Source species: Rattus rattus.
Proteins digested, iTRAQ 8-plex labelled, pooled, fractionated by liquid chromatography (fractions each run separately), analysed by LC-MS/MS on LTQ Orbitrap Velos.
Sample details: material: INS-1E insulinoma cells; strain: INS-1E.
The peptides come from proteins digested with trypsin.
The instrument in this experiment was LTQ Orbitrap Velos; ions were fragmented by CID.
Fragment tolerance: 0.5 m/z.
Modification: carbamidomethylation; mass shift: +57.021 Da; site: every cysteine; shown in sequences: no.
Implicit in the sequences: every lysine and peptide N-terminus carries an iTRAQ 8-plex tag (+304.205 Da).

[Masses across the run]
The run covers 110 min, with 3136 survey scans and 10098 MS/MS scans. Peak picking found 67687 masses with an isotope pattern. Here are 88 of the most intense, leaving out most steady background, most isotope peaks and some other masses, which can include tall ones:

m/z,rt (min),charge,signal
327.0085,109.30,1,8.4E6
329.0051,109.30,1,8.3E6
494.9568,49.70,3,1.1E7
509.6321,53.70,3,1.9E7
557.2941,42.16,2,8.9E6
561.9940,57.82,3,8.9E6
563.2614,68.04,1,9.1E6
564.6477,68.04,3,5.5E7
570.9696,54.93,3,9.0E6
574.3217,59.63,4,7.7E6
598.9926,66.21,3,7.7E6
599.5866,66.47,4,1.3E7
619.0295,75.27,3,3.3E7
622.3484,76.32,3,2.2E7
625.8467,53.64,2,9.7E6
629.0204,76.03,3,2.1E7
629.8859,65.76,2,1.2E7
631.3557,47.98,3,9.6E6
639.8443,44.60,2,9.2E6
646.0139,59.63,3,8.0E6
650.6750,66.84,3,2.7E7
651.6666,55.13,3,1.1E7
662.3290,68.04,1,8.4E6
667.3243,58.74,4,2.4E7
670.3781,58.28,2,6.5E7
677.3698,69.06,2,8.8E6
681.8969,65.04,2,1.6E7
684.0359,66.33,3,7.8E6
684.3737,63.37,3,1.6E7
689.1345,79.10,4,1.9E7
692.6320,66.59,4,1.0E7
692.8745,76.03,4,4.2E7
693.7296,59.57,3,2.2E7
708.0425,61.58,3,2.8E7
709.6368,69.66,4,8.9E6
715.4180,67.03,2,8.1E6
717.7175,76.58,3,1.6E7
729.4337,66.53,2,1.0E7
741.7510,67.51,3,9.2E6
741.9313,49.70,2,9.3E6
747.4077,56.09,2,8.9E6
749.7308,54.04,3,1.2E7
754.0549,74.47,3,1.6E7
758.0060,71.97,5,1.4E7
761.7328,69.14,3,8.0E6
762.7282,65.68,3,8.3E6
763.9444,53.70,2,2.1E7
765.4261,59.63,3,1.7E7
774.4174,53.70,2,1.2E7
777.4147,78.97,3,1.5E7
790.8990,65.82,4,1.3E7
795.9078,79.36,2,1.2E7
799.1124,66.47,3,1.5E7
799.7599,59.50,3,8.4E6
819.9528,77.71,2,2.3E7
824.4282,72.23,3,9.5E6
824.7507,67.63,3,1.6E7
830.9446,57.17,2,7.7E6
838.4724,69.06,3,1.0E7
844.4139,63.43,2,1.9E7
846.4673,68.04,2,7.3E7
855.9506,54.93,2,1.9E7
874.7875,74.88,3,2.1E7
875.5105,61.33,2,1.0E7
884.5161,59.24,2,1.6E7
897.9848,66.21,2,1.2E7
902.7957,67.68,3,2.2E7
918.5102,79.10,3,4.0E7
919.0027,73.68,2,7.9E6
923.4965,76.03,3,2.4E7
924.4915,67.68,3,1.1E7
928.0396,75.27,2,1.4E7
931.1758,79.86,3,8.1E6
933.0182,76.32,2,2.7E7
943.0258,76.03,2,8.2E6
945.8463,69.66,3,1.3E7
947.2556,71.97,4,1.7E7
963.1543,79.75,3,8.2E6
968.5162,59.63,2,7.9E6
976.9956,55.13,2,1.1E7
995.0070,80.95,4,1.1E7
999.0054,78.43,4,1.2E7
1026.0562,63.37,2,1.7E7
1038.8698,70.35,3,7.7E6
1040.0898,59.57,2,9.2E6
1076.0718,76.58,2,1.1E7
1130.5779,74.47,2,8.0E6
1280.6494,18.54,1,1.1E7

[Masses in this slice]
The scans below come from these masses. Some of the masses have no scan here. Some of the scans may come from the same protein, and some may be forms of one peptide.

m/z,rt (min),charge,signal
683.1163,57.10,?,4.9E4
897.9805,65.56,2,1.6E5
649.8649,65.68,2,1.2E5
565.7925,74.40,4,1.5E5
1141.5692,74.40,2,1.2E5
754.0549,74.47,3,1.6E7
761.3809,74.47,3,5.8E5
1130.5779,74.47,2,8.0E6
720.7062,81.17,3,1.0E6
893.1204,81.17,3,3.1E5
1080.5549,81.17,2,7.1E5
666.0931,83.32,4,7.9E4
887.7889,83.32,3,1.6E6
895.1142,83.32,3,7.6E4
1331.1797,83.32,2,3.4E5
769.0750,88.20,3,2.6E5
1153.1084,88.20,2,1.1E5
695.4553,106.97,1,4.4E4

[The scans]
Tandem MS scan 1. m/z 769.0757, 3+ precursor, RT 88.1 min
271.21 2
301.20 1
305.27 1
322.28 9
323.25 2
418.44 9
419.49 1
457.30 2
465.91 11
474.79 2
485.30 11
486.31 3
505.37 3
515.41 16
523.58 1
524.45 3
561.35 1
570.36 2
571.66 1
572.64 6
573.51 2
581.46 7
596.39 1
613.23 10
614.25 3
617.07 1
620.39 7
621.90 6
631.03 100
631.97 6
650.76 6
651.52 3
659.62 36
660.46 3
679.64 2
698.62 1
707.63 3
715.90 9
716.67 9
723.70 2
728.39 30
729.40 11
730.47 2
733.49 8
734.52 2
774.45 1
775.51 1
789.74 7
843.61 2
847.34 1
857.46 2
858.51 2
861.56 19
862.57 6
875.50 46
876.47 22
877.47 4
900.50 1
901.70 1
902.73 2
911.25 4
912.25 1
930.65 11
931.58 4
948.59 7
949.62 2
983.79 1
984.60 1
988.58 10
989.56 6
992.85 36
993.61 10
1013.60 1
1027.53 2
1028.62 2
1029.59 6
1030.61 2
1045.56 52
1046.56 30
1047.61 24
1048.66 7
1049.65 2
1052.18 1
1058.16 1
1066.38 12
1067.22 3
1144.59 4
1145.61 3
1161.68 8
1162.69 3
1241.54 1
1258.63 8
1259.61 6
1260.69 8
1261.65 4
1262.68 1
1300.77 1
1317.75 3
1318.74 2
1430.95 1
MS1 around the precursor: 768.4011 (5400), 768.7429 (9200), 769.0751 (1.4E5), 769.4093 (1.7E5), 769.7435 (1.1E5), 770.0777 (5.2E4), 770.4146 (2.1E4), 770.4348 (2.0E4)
Assignments: 322.28 [y(2) +FR]; 485.30 [y(3) +Y]; 613.23 [y(4) +Q]; 728.39 [y(5) +D]; 875.50 [y(6) +F]; 988.58 [y(7) +L]; 1045.56 [y(8) +G]; 1144.59 [y(9) +V]; 1258.63 [y(10) +N]; 418.44 [b(1) +L]; 505.37 [b(2) +S]; 620.39 [b(3) +D]; 733.49 [b(4) +L]; 861.56 [b(5) +Q]; 948.59 [b(6) +S]; 1161.68 [b(8) +VN]; 581.46 [b(8) 2+]; 1260.69 [b(9) +V]; 631.03 [b(9) 2+]; 1317.75 [b(10) +G]; 659.62 [b(10) 2+]; 715.90 [b(11) 2+ +L]; 789.74 [b(12) 2+ +F]; 911.25 [b(14) 2+ +DQ]; 992.85 [b(15) 2+ +Y]; 1066.38 [b(16) 2+ +F]; 930.65 [b(6)-H2O]; 1029.59 [b(7)-H2O]; 419.49 [b(1) 13C]; 486.31 [y(3) 13C]; 614.25 [y(4) 13C]; 729.40 [y(5) 13C]; 734.52 [b(4) 13C]; 862.57 [b(5) 13C]; 876.47 [y(6) 13C]; 949.62 [b(6) 13C]; 989.56 [y(7) 13C]; 1030.61 [b(7)-H2O 13C]; 1046.56 [y(8) 13C]; 1145.61 [y(9) 13C]; 1162.69 [b(8) 13C]; 1259.61 [y(10) 13C]; 1261.65 [b(9) 13C]; 1318.74 [b(10) 13C]
Proposed peptide: LSDLQSVNVGLFDQYFR, probability 0.99
Source protein: Nischarin (Nisch, Q4G017, Rattus norvegicus)

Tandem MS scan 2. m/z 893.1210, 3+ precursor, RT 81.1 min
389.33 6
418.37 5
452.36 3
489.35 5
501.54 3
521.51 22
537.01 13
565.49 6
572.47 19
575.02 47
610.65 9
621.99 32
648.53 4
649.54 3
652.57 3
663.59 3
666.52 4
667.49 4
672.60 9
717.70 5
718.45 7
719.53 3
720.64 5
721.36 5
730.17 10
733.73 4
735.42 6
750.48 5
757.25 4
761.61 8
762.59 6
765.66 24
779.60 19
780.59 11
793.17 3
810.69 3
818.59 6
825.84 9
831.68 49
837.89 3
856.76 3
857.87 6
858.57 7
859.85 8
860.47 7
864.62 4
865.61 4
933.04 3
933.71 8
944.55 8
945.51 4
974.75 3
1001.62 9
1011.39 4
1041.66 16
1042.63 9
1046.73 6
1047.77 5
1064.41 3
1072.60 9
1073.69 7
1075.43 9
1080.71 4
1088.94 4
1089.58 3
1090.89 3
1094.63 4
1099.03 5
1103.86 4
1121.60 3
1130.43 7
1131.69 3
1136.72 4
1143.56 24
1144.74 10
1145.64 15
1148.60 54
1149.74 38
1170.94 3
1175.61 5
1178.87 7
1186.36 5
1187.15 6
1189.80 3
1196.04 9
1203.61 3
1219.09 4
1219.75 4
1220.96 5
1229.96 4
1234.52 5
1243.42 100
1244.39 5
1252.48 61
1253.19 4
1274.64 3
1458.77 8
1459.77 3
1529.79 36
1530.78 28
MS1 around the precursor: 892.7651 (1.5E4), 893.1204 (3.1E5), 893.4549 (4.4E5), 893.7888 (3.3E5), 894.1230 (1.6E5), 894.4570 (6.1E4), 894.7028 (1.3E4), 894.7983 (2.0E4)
Assignments: 389.33 [y(3) +TLR]; 1148.60 [y(9)]; 575.02 [y(9) 2+]; 1219.75 [y(10) +A]; 610.65 [y(10) 2+]; 718.45 [y(12) 2+ +TD]; 489.35 [b(2) +AL]; 1001.62 [b(6)]; 1072.60 [b(7) +A]; 537.01 [b(7) 2+]; 1143.56 [b(8) +A]; 572.47 [b(8) 2+]; 621.99 [b(9) 2+ +V]; 672.60 [b(10) 2+ +T]; 1458.77 [b(11) +D]; 730.17 [b(11) 2+]; 1529.79 [b(12) +A]; 765.66 [b(12) 2+]; 1196.04 [b(19) 2+]; 1252.48 [b(20) 2+ +L]; 1243.42 [b(20)-H2O 2+]; 1073.69 [b(7) 13C]; 1144.74 [b(8) 13C]; 1149.74 [y(9) 13C]; 1459.77 [b(11) 13C]; 1530.78 [b(12) 13C]
Proposed peptide: ALYEGYAAVTDAP[Oxidation]PECFLTLR, probability 0.35; or ALYEGYAAVTDAPP[Oxidation]ECFLTLR, probability 0.35
Source protein: Dipeptidyl peptidase 3 (Dpp3, O55096, Rattus norvegicus), if the peptide is right

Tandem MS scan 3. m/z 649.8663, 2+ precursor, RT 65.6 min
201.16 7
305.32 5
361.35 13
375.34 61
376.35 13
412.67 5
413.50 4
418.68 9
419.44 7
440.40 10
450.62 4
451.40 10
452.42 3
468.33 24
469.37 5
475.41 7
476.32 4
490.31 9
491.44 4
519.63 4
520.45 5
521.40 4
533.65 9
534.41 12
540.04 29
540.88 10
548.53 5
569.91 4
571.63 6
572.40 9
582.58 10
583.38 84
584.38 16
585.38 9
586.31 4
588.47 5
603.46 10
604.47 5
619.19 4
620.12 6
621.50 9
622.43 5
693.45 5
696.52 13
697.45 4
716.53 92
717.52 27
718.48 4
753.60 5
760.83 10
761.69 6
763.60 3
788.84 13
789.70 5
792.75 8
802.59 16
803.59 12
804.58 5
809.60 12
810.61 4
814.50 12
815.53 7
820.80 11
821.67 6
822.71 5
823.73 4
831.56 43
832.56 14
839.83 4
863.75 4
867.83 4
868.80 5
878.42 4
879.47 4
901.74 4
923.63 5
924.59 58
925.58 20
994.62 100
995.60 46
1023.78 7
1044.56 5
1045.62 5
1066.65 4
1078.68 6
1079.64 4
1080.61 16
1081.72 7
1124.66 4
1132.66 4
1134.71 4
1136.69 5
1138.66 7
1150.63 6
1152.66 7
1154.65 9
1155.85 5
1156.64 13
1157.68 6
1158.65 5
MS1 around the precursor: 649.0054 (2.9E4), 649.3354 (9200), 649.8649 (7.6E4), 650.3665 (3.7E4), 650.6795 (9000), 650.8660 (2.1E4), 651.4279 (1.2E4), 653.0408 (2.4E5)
Assignments: 375.34 [y(3) +VTR]; 490.31 [y(4) +D]; 603.46 [y(5) +L]; 716.53 [y(6) +L]; 831.56 [y(7) +D]; 468.33 [b(1) +Y]; 583.38 [b(2) +D]; 696.52 [b(3) +L]; 809.60 [b(4) +L]; 924.59 [b(5) +D]; 1023.78 [b(6) +V]; 1124.66 [b(7) +T]; 814.50 [y(7)-NH3]; 440.40 [a(1)]; 376.35 [y(3) 13C]; 469.37 [b(1) 13C]; 491.44 [y(4) 13C]; 584.38 [b(2) 13C]; 604.47 [y(5) 13C]; 697.45 [b(3) 13C]; 717.52 [y(6) 13C]; 810.61 [b(4) 13C]; 815.53 [y(7)-NH3 13C]; 832.56 [y(7) 13C]; 925.58 [b(5) 13C]
Proposed peptide: YDLLDVTR, probability 0.99
Source protein: Alpha-N-acetylglucosaminidase (Naglu, D3ZZL3, Rattus norvegicus)

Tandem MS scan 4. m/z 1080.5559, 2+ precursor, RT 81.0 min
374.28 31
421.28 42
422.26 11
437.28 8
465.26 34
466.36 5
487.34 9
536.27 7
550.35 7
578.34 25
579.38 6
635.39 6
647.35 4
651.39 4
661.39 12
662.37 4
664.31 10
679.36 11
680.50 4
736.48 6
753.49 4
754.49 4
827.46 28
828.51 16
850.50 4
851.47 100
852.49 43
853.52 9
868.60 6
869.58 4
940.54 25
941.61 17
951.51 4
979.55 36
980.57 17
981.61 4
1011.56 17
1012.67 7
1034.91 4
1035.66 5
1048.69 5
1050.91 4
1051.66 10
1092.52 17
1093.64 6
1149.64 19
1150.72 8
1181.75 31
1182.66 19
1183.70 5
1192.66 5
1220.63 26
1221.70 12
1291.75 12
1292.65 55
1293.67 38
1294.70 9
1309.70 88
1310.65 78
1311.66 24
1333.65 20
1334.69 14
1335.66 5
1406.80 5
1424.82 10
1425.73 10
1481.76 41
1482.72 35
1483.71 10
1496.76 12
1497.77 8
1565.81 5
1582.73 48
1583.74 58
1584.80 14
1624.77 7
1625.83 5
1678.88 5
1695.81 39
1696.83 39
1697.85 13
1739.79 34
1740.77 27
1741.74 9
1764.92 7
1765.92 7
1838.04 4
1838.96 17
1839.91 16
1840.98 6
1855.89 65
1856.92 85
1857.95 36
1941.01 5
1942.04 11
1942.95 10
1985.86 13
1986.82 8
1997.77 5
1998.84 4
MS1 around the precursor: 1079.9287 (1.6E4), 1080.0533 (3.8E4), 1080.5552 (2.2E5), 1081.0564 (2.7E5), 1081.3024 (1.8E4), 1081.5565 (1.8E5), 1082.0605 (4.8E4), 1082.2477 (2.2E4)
Assignments: 421.28 [y(3) +FVR]; 536.27 [y(4) +D]; 664.31 [y(5) +Q]; 827.46 [y(6) +Y]; 940.54 [y(7) +L]; 1011.56 [y(8) +A]; 1181.75 [y(10) +LG]; 1309.70 [y(11) +Q]; 1424.82 [y(12) +D]; 1481.76 [y(13) +G]; 1582.73 [y(14) +T]; 1695.81 [y(15) +I]; 465.26 [b(1) +C]; 578.34 [b(2) +I]; 679.36 [b(3) +T]; 736.48 [b(4) +G]; 851.47 [b(5) +D]; 979.55 [b(6) +Q]; 1092.52 [b(7) +L]; 1149.64 [b(8) +G]; 1220.63 [b(9) +A]; 1333.65 [b(10) +L]; 1496.76 [b(11) +Y]; 1624.77 [b(12) +Q]; 1739.79 [b(13) +D]; 647.35 [y(5)-NH3]; 1291.75 [y(11)-H2O]; 1292.65 [y(11)-NH3]; 1406.80 [y(12)-H2O]; 1565.81 [y(14)-NH3]; 1678.88 [y(15)-NH3]; 661.39 [b(3)-H2O]; 437.28 [a(1)]; 550.35 [a(2)]; 651.39 [a(3)]; 951.51 [a(6)]; 1192.66 [a(9)]; 422.26 [y(3) 13C]; 466.36 [b(1) 13C]; 579.38 [b(2) 13C]; 680.50 [b(3) 13C]; 828.51 [y(6) 13C]; 852.49 [b(5) 13C]; 941.61 [y(7) 13C]; 980.57 [b(6) 13C]; 1012.67 [y(8) 13C]; 1093.64 [b(7) 13C]; 1150.72 [b(8) 13C]; 1182.66 [y(10) 13C]; 1221.70 [b(9) 13C]; 1293.67 [y(11)-NH3 13C]; 1310.65 [y(11) 13C]; 1334.69 [b(10) 13C]; 1425.73 [y(12) 13C]; 1482.72 [y(13) 13C]; 1497.77 [b(11) 13C]; 1583.74 [y(14) 13C]; 1625.83 [b(12) 13C]; 1696.83 [y(15) 13C]; 1740.77 [b(13) 13C]
Proposed peptide: CITGDQLGALYQDFVR, probability 0.99
Source protein: Gamma-enolase (Eno2, P07323, Rattus norvegicus)

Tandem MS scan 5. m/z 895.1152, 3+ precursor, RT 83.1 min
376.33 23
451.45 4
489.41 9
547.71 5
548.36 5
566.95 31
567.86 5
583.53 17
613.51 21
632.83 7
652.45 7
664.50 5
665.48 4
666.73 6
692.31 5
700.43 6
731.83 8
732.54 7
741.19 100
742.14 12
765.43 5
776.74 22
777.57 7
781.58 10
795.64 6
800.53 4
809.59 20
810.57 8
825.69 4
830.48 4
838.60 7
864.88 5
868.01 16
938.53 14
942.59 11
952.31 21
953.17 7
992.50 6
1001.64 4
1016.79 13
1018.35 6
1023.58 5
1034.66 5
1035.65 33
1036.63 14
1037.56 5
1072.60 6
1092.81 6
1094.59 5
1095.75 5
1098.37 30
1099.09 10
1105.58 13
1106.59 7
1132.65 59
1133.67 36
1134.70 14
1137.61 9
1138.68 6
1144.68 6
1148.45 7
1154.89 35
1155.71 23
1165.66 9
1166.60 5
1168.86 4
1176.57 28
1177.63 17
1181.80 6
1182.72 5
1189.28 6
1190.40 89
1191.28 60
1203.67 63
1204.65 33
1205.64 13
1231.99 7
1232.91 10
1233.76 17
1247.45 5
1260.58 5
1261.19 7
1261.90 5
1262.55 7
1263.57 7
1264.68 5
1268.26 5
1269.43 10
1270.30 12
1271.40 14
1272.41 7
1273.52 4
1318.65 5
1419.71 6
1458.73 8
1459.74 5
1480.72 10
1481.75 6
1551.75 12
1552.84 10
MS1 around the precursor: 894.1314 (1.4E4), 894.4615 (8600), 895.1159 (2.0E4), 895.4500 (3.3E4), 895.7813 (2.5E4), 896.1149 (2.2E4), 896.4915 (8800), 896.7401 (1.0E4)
Assignments: no assignments
Proposed peptide: not identified

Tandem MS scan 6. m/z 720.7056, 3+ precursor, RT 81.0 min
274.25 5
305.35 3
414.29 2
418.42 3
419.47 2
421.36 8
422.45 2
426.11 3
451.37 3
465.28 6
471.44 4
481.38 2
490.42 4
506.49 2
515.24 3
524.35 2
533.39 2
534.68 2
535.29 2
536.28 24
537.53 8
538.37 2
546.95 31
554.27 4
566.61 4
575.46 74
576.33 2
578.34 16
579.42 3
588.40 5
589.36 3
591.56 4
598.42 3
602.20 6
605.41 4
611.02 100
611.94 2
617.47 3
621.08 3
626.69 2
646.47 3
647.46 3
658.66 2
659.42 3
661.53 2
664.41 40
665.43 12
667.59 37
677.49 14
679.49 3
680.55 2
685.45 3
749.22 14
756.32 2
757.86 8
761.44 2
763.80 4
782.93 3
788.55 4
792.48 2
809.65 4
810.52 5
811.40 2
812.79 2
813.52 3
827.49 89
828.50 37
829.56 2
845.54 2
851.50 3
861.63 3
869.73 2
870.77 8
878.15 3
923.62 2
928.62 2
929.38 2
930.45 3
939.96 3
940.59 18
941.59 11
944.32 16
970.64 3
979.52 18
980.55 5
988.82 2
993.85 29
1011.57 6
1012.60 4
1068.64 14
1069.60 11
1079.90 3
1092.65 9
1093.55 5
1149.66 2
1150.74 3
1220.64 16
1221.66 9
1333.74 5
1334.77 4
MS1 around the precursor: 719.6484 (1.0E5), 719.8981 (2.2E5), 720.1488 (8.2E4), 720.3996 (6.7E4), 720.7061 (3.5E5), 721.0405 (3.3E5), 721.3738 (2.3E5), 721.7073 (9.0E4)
The same neutral mass as scan 4, at another charge and at about the same time. Recurring here: that scan's b(9), b(10), y(3), y(4), y(5), y(6), y(7) and y(8).
Assignments: 274.25 [y(2) +VR]; 421.36 [y(3) +F]; 536.28 [y(4) +D]; 664.41 [y(5) +Q]; 827.49 [y(6) +Y]; 940.59 [y(7) +L]; 1011.57 [y(8) +A]; 506.49 [y(8) 2+]; 1068.64 [y(9) +G]; 591.56 [y(10) 2+ +L]; 465.28 [b(1) +C]; 578.34 [b(2) +I]; 679.49 [b(3) +T]; 851.50 [b(5) +GD]; 979.52 [b(6) +Q]; 1092.65 [b(7) +L]; 546.95 [b(7) 2+]; 1149.66 [b(8) +G]; 575.46 [b(8) 2+]; 1220.64 [b(9) +A]; 611.02 [b(9) 2+]; 1333.74 [b(10) +L]; 667.59 [b(10) 2+]; 749.22 [b(11) 2+ +Y]; 870.77 [b(13) 2+ +QD]; 944.32 [b(14) 2+ +F]; 993.85 [b(15) 2+ +V]; 422.45 [y(3) 13C]; 579.42 [b(2) 13C]; 665.43 [y(5) 13C]; 828.50 [y(6) 13C]; 941.59 [y(7) 13C]; 980.55 [b(6) 13C]; 1012.60 [y(8) 13C]; 1069.60 [y(9) 13C]; 1093.55 [b(7) 13C]; 1221.66 [b(9) 13C]; 1334.77 [b(10) 13C]
Proposed peptide: CITGDQLGALYQDFVR, probability 0.99
Source protein: Gamma-enolase (Eno2, P07323, Rattus norvegicus)

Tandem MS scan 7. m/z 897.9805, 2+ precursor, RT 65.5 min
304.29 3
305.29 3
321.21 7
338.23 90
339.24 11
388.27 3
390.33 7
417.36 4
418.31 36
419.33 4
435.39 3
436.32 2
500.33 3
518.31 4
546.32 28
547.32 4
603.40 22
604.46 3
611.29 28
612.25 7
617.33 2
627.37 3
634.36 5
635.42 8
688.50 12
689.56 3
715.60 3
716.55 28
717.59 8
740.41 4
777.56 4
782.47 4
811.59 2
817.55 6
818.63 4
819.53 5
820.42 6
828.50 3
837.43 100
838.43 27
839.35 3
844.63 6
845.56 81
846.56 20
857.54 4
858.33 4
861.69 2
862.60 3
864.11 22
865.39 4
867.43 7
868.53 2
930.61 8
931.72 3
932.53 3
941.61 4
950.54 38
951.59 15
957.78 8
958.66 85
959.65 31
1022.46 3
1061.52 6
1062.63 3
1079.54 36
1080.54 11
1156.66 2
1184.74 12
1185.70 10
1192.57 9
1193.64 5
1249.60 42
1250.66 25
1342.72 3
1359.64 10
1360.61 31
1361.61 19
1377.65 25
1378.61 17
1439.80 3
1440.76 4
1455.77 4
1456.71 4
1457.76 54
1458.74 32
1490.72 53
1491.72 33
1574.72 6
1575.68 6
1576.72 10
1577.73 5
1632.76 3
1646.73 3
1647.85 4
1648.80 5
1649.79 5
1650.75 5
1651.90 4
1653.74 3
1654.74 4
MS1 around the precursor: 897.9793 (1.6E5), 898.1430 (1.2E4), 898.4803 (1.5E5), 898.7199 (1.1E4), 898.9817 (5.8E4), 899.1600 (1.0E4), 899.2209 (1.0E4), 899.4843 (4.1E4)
Assignments: 338.23 [y(2) +YR]; 611.29 [y(5) +GTD]; 740.41 [y(6) +E]; 837.43 [y(7) +P]; 950.54 [y(8) +I]; 1079.54 [y(9) +E]; 1192.57 [y(10) +I]; 1249.60 [y(11) +G]; 1377.65 [y(12) +Q]; 418.31 [b(1) +L]; 546.32 [b(2) +Q]; 603.40 [b(3) +G]; 716.55 [b(4) +I]; 845.56 [b(5) +E]; 958.66 [b(6) +I]; 1184.74 [b(8) +PE]; 1342.72 [b(10) +GT]; 1457.76 [b(11) +D]; 321.21 [y(2)-NH3]; 820.42 [y(7)-NH3]; 1061.52 [y(9)-H2O]; 1359.64 [y(12)-H2O]; 828.50 [b(5)-NH3]; 941.61 [b(6)-NH3]; 1439.80 [b(11)-H2O]; 1440.76 [b(11)-NH3]; 390.33 [a(1)]; 518.31 [a(2)]; 688.50 [a(4)]; 817.55 [a(5)]; 930.61 [a(6)]; 547.32 [b(2) 13C]; 604.46 [b(3) 13C]; 612.25 [y(5) 13C]; 717.59 [b(4) 13C]; 838.43 [y(7) 13C]; 846.56 [b(5) 13C]; 951.59 [y(8) 13C]; 959.65 [b(6) 13C]; 1062.63 [y(9)-H2O 13C]; 1080.54 [y(9) 13C]; 1185.70 [b(8) 13C]; 1193.64 [y(10) 13C]; 1250.66 [y(11) 13C]; 1378.61 [y(12) 13C]; 1458.74 [b(11) 13C]
Proposed peptide: LQGIEIPEGTDYR, probability 0.99
Source protein: HscB mitochondrial iron-sulfur cluster co-chaperone (Hscb, A0A8I6A2K9, Rattus norvegicus)

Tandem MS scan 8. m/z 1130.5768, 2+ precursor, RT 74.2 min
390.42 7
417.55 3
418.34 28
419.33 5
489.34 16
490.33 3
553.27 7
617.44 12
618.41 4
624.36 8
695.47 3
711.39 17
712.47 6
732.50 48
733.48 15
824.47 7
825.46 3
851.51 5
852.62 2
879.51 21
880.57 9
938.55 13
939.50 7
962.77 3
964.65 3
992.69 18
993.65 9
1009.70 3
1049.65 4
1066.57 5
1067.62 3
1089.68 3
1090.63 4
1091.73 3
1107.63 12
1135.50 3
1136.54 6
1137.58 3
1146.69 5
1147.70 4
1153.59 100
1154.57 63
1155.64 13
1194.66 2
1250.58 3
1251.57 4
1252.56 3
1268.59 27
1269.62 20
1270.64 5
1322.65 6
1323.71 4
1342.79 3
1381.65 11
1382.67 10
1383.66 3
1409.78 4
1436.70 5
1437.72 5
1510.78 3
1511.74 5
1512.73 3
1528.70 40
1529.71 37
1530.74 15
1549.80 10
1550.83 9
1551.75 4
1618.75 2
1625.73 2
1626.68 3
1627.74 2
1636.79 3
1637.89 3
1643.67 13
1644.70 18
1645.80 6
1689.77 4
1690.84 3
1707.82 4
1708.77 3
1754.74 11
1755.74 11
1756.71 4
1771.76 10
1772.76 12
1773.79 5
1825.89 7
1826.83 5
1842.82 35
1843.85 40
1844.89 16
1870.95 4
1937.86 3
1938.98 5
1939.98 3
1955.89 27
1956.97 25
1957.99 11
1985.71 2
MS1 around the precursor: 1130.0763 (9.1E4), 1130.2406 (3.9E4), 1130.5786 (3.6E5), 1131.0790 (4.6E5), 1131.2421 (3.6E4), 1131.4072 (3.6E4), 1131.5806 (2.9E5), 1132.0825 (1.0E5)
Assignments: 553.27 [y(4)]; 624.36 [y(5) +A]; 711.39 [y(6) +S]; 824.47 [y(7) +L]; 938.55 [y(8) +N]; 1066.57 [y(9) +Q]; 1153.59 [y(10) +S]; 1268.59 [y(11) +D]; 1381.65 [y(12) +L]; 1528.70 [y(13) +F]; 1643.67 [y(14) +D]; 1771.76 [y(15) +Q]; 1842.82 [y(16) +A]; 418.34 [b(1) +L]; 489.34 [b(2) +A]; 617.44 [b(3) +Q]; 732.50 [b(4) +D]; 879.51 [b(5) +F]; 992.69 [b(6) +L]; 1107.63 [b(7) +D]; 1194.66 [b(8) +S]; 1322.65 [b(9) +Q]; 1436.70 [b(10) +N]; 1549.80 [b(11) +L]; 1636.79 [b(12) +S]; 1707.82 [b(13) +A]; 1870.95 [b(14) +Y]; 1135.50 [y(10)-H2O]; 1136.54 [y(10)-NH3]; 1250.58 [y(11)-H2O]; 1251.57 [y(11)-NH3]; 1510.78 [y(13)-H2O]; 1511.74 [y(13)-NH3]; 1625.73 [y(14)-H2O]; 1626.68 [y(14)-NH3]; 1754.74 [y(15)-NH3]; 1825.89 [y(16)-NH3]; 1089.68 [b(7)-H2O]; 1090.63 [b(7)-NH3]; 851.51 [a(5)]; 964.65 [a(6)]; 419.33 [b(1) 13C]; 490.33 [b(2) 13C]; 618.41 [b(3) 13C]; 712.47 [y(6) 13C]; 733.48 [b(4) 13C]; 825.46 [y(7) 13C]; 880.57 [b(5) 13C]; 939.50 [y(8) 13C]; 993.65 [b(6) 13C]; 1067.62 [y(9) 13C]; 1091.73 [b(7)-NH3 13C]; 1137.58 [y(10)-NH3 13C]; 1154.57 [y(10) 13C]; 1252.56 [y(11)-NH3 13C]; 1269.62 [y(11) 13C]; 1323.71 [b(9) 13C]; 1382.67 [y(12) 13C]; 1437.72 [b(10) 13C]; 1512.73 [y(13)-NH3 13C]; 1529.71 [y(13) 13C]; 1550.83 [b(11) 13C]; 1627.74 [y(14)-NH3 13C]; 1637.89 [b(12) 13C]; 1708.77 [b(13) 13C]; 1755.74 [y(15)-NH3 13C]; 1772.76 [y(15) 13C]; 1826.83 [y(16)-NH3 13C]; 1843.85 [y(16) 13C]
Proposed peptide: LAQDFLDSQNLSAYNTR, probability 0.99
Source protein: Dipeptidyl peptidase 3 (Dpp3, O55096, Rattus norvegicus)

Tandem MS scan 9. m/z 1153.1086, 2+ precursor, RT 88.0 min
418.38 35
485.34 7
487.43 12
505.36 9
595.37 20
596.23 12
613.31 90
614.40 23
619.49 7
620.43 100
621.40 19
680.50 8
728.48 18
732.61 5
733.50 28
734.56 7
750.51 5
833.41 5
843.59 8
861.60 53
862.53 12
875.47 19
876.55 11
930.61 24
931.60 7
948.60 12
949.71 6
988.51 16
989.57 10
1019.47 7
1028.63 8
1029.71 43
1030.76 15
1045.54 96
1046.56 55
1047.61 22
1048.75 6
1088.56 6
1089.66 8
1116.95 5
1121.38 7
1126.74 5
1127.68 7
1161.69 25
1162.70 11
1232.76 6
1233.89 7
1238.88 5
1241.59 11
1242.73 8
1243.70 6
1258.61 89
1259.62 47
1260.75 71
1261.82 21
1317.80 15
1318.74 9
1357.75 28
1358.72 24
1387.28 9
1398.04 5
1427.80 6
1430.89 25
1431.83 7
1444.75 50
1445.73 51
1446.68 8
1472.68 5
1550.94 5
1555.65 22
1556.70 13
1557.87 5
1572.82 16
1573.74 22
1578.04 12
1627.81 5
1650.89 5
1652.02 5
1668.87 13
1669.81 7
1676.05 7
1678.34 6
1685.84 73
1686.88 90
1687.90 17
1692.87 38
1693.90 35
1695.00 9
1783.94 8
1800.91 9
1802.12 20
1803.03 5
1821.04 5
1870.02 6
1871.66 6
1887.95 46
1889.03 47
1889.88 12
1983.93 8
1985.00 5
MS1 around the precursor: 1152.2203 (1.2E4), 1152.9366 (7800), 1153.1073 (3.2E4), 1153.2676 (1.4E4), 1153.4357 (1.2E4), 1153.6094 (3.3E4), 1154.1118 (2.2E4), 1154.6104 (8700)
The same neutral mass as scan 1, at another charge and at about the same time. Shared peaks include scan 1's b(10), y(3), y(4), y(5), y(6), y(7), y(8) and y(10).
Assignments: 485.34 [y(3) +YFR]; 613.31 [y(4) +Q]; 728.48 [y(5) +D]; 875.47 [y(6) +F]; 988.51 [y(7) +L]; 1045.54 [y(8) +G]; 1258.61 [y(10) +NV]; 1357.75 [y(11) +V]; 1444.75 [y(12) +S]; 1572.82 [y(13) +Q]; 1685.84 [y(14) +L]; 1800.91 [y(15) +D]; 1887.95 [y(16) +S]; 418.38 [b(1) +L]; 505.36 [b(2) +S]; 620.43 [b(3) +D]; 733.50 [b(4) +L]; 861.60 [b(5) +Q]; 948.60 [b(6) +S]; 1047.61 [b(7) +V]; 1161.69 [b(8) +N]; 1260.75 [b(9) +V]; 1317.80 [b(10) +G]; 1430.89 [b(11) +L]; 1578.04 [b(12) +F]; 1692.87 [b(13) +D]; 1821.04 [b(14) +Q]; 1983.93 [b(15) +Y]; 595.37 [y(4)-H2O]; 1028.63 [y(8)-NH3]; 1126.74 [y(9)-H2O]; 1127.68 [y(9)-NH3]; 1241.59 [y(10)-NH3]; 1427.80 [y(12)-NH3]; 1668.87 [y(14)-NH3]; 1783.94 [y(15)-NH3]; 1870.02 [y(16)-H2O]; 487.43 [b(2)-H2O]; 930.61 [b(6)-H2O]; 1029.71 [b(7)-H2O]; 1676.05 [b(13)-NH3]; 1232.76 [a(9)]; 614.40 [y(4) 13C]; 621.40 [b(3) 13C]; 734.56 [b(4) 13C]; 862.53 [b(5) 13C]; 876.55 [y(6) 13C]; 949.71 [b(6) 13C]; 989.57 [y(7) 13C]; 1030.76 [b(7)-H2O 13C]; 1046.56 [y(8) 13C]; 1048.75 [b(7) 13C]; 1162.70 [b(8) 13C]; 1259.62 [y(10) 13C]; 1261.82 [b(9) 13C]; 1318.74 [b(10) 13C]; 1358.72 [y(11) 13C]; 1431.83 [b(11) 13C]; 1445.73 [y(12) 13C]; 1669.81 [y(14)-NH3 13C]; 1686.88 [y(14) 13C]; 1693.90 [b(13) 13C]; 1889.03 [y(16) 13C]; 1985.00 [b(15) 13C]
Proposed peptide: LSDLQSVNVGLFDQYFR, probability 0.99
Source protein: Nischarin (Nisch, Q4G017, Rattus norvegicus)

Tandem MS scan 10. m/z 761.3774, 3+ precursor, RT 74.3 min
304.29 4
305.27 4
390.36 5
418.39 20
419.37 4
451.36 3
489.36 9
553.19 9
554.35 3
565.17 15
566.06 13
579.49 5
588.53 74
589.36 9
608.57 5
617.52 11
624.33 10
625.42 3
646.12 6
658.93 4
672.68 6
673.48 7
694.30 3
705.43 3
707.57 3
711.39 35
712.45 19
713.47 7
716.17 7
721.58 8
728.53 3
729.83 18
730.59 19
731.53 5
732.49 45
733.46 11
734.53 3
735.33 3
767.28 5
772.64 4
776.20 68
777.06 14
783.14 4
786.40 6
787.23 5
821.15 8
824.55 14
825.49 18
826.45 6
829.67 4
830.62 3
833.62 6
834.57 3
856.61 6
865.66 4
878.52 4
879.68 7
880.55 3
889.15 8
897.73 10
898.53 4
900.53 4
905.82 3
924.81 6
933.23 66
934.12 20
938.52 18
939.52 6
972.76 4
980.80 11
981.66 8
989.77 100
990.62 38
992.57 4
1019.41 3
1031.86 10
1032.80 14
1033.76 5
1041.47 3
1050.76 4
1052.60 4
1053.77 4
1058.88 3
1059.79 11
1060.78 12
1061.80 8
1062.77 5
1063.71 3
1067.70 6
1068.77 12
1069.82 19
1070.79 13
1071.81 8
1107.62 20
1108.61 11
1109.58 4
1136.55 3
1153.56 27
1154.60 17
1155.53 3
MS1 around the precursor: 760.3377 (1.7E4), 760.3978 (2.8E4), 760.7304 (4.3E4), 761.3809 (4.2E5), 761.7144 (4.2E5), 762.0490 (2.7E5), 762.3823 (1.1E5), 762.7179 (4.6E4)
Relative to scan 8, this peptide measures about 21.97 Da heavier. The peaks in common include that scan's b(5), b(6), y(4), y(5), y(6), y(7), y(8) and y(10).
Assignments: 553.19 [y(4)]; 624.33 [y(5) +A]; 711.39 [y(6) +S]; 824.55 [y(7) +L]; 938.52 [y(8) +N]; 1153.56 [y(10) +SQ]; 776.20 [y(13) 2+ +FLD[Cation:Na]]; 897.73 [y(15) 2+ +QD]; 933.23 [y(16) 2+ +A]; 418.39 [b(1) +L]; 489.36 [b(2) +A]; 617.52 [b(3) +Q]; 732.49 [b(4) +D]; 879.68 [b(5) +F]; 992.57 [b(6) +L]; 729.83 [b(10) 2+]; 419.37 [b(1) 13C]; 554.35 [y(4) 13C]; 625.42 [y(5) 13C]; 712.45 [y(6) 13C]; 733.46 [b(4) 13C]; 880.55 [b(5) 13C]; 939.52 [y(8) 13C]; 1154.60 [y(10) 13C]
Proposed peptide: LAQDFLDSQNLSAYNTR plus a sodium ion in place of a proton (+21.982 Da), site not determined, probability 0.90
Source protein: Dipeptidyl peptidase 3 (Dpp3, O55096, Rattus norvegicus)

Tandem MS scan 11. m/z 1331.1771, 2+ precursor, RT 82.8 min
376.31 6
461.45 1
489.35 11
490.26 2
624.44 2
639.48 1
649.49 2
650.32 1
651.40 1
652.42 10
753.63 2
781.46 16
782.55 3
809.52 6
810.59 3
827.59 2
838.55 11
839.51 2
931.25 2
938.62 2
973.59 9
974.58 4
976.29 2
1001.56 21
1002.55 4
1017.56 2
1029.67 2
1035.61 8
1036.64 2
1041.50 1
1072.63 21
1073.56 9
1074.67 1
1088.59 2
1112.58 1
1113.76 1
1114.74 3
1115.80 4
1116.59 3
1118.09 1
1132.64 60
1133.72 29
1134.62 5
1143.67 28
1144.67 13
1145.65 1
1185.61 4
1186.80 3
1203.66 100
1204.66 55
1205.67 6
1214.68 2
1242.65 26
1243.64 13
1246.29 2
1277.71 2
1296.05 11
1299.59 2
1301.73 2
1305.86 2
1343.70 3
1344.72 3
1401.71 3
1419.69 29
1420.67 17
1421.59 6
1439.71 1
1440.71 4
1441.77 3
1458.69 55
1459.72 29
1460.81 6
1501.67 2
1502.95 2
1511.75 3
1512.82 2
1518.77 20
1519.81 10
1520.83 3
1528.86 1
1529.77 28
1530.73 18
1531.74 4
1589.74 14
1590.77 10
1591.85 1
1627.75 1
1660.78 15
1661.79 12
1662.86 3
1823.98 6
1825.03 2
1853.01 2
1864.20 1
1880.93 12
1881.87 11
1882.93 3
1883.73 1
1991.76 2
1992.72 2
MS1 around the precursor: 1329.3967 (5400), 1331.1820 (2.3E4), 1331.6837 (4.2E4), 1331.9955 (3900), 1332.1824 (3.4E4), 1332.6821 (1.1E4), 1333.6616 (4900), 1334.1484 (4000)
Assignments: 809.52 [y(6)]; 938.62 [y(7) +E]; 1035.61 [y(8) +P]; 1132.64 [y(9) +P]; 1203.66 [y(10) +A]; 1419.69 [y(12) +TD]; 1518.77 [y(13) +V]; 1589.74 [y(14) +A]; 1660.78 [y(15) +A]; 1823.98 [y(16) +Y]; 1880.93 [y(17) +G]; 376.31 [b(1) +A]; 489.35 [b(2) +L]; 652.42 [b(3) +Y]; 781.46 [b(4) +E]; 838.55 [b(5) +G]; 1001.56 [b(6) +Y]; 1072.63 [b(7) +A]; 1143.67 [b(8) +A]; 1242.65 [b(9) +V]; 1343.70 [b(10) +T]; 1458.69 [b(11) +D]; 1529.77 [b(12) +A]; 1853.01 [b(15) +PPE]; 1185.61 [y(10)-H2O]; 1401.71 [y(12)-H2O]; 1440.71 [b(11)-H2O]; 1511.75 [b(12)-H2O]; 624.44 [a(3)]; 973.59 [a(6)]; 1214.68 [a(9)]; 490.26 [b(2) 13C]; 782.55 [b(4) 13C]; 839.51 [b(5) 13C]; 1002.55 [b(6) 13C]; 1036.64 [y(8) 13C]; 1073.56 [b(7) 13C]; 1133.72 [y(9) 13C]; 1144.67 [b(8) 13C]; 1186.80 [y(10)-H2O 13C]; 1204.66 [y(10) 13C]; 1243.64 [b(9) 13C]; 1344.72 [b(10) 13C]; 1420.67 [y(12) 13C]; 1459.72 [b(11) 13C]; 1512.82 [b(12)-H2O 13C]; 1519.81 [y(13) 13C]; 1530.73 [b(12) 13C]; 1590.77 [y(14) 13C]; 1661.79 [y(15) 13C]; 1825.03 [y(16) 13C]; 1881.87 [y(17) 13C]
Proposed peptide: ALYEGYAAVTDAPPECFLTLR, probability 0.99
Source protein: Dipeptidyl peptidase 3 (Dpp3, O55096, Rattus norvegicus)

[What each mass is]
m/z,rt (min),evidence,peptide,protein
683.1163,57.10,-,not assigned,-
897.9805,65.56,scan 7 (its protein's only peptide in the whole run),LQGIEIPEGTDYR,Hscb (rests on one peptide)
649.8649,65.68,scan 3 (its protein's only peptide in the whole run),YDLLDVTR,Naglu (rests on one peptide)
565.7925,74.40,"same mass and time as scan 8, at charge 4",LAQDFLDSQNLSAYNTR,Dpp3
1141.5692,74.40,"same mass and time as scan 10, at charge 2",LAQDFLDSQNLSAYNTR with a sodium ion in place of a proton (+21.982 Da); the site is not settled,Dpp3
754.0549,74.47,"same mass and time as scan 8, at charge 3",LAQDFLDSQNLSAYNTR,Dpp3
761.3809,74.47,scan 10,LAQDFLDSQNLSAYNTR with a sodium ion in place of a proton (+21.982 Da) (unlocalised),Dpp3
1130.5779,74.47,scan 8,LAQDFLDSQNLSAYNTR,Dpp3
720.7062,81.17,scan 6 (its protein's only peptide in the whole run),CITGDQLGALYQDFVR,Eno2 (rests on one peptide)
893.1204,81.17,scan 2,ALYEGYAAVTDAP[Oxidation]PECFLTLR (only a guess),"Dpp3, if the peptide is right"
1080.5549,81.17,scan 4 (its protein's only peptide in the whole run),CITGDQLGALYQDFVR,Eno2 (rests on one peptide)
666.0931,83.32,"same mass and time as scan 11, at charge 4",ALYEGYAAVTDAPPECFLTLR,Dpp3
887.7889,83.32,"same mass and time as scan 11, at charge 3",ALYEGYAAVTDAPPECFLTLR,Dpp3
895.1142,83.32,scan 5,not assigned,-
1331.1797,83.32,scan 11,ALYEGYAAVTDAPPECFLTLR,Dpp3
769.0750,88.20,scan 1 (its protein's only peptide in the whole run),LSDLQSVNVGLFDQYFR,Nisch (rests on one peptide)
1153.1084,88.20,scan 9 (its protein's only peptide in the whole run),LSDLQSVNVGLFDQYFR,Nisch (rests on one peptide)
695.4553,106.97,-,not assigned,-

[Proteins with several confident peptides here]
- Scans 8, 10 and 11: 2 peptides of Dipeptidyl peptidase 3 (Dpp3, O55096, Rattus norvegicus). These scans cover residues 183-199 and 639-659 of its 738 residues. Scan 2 may belong here too.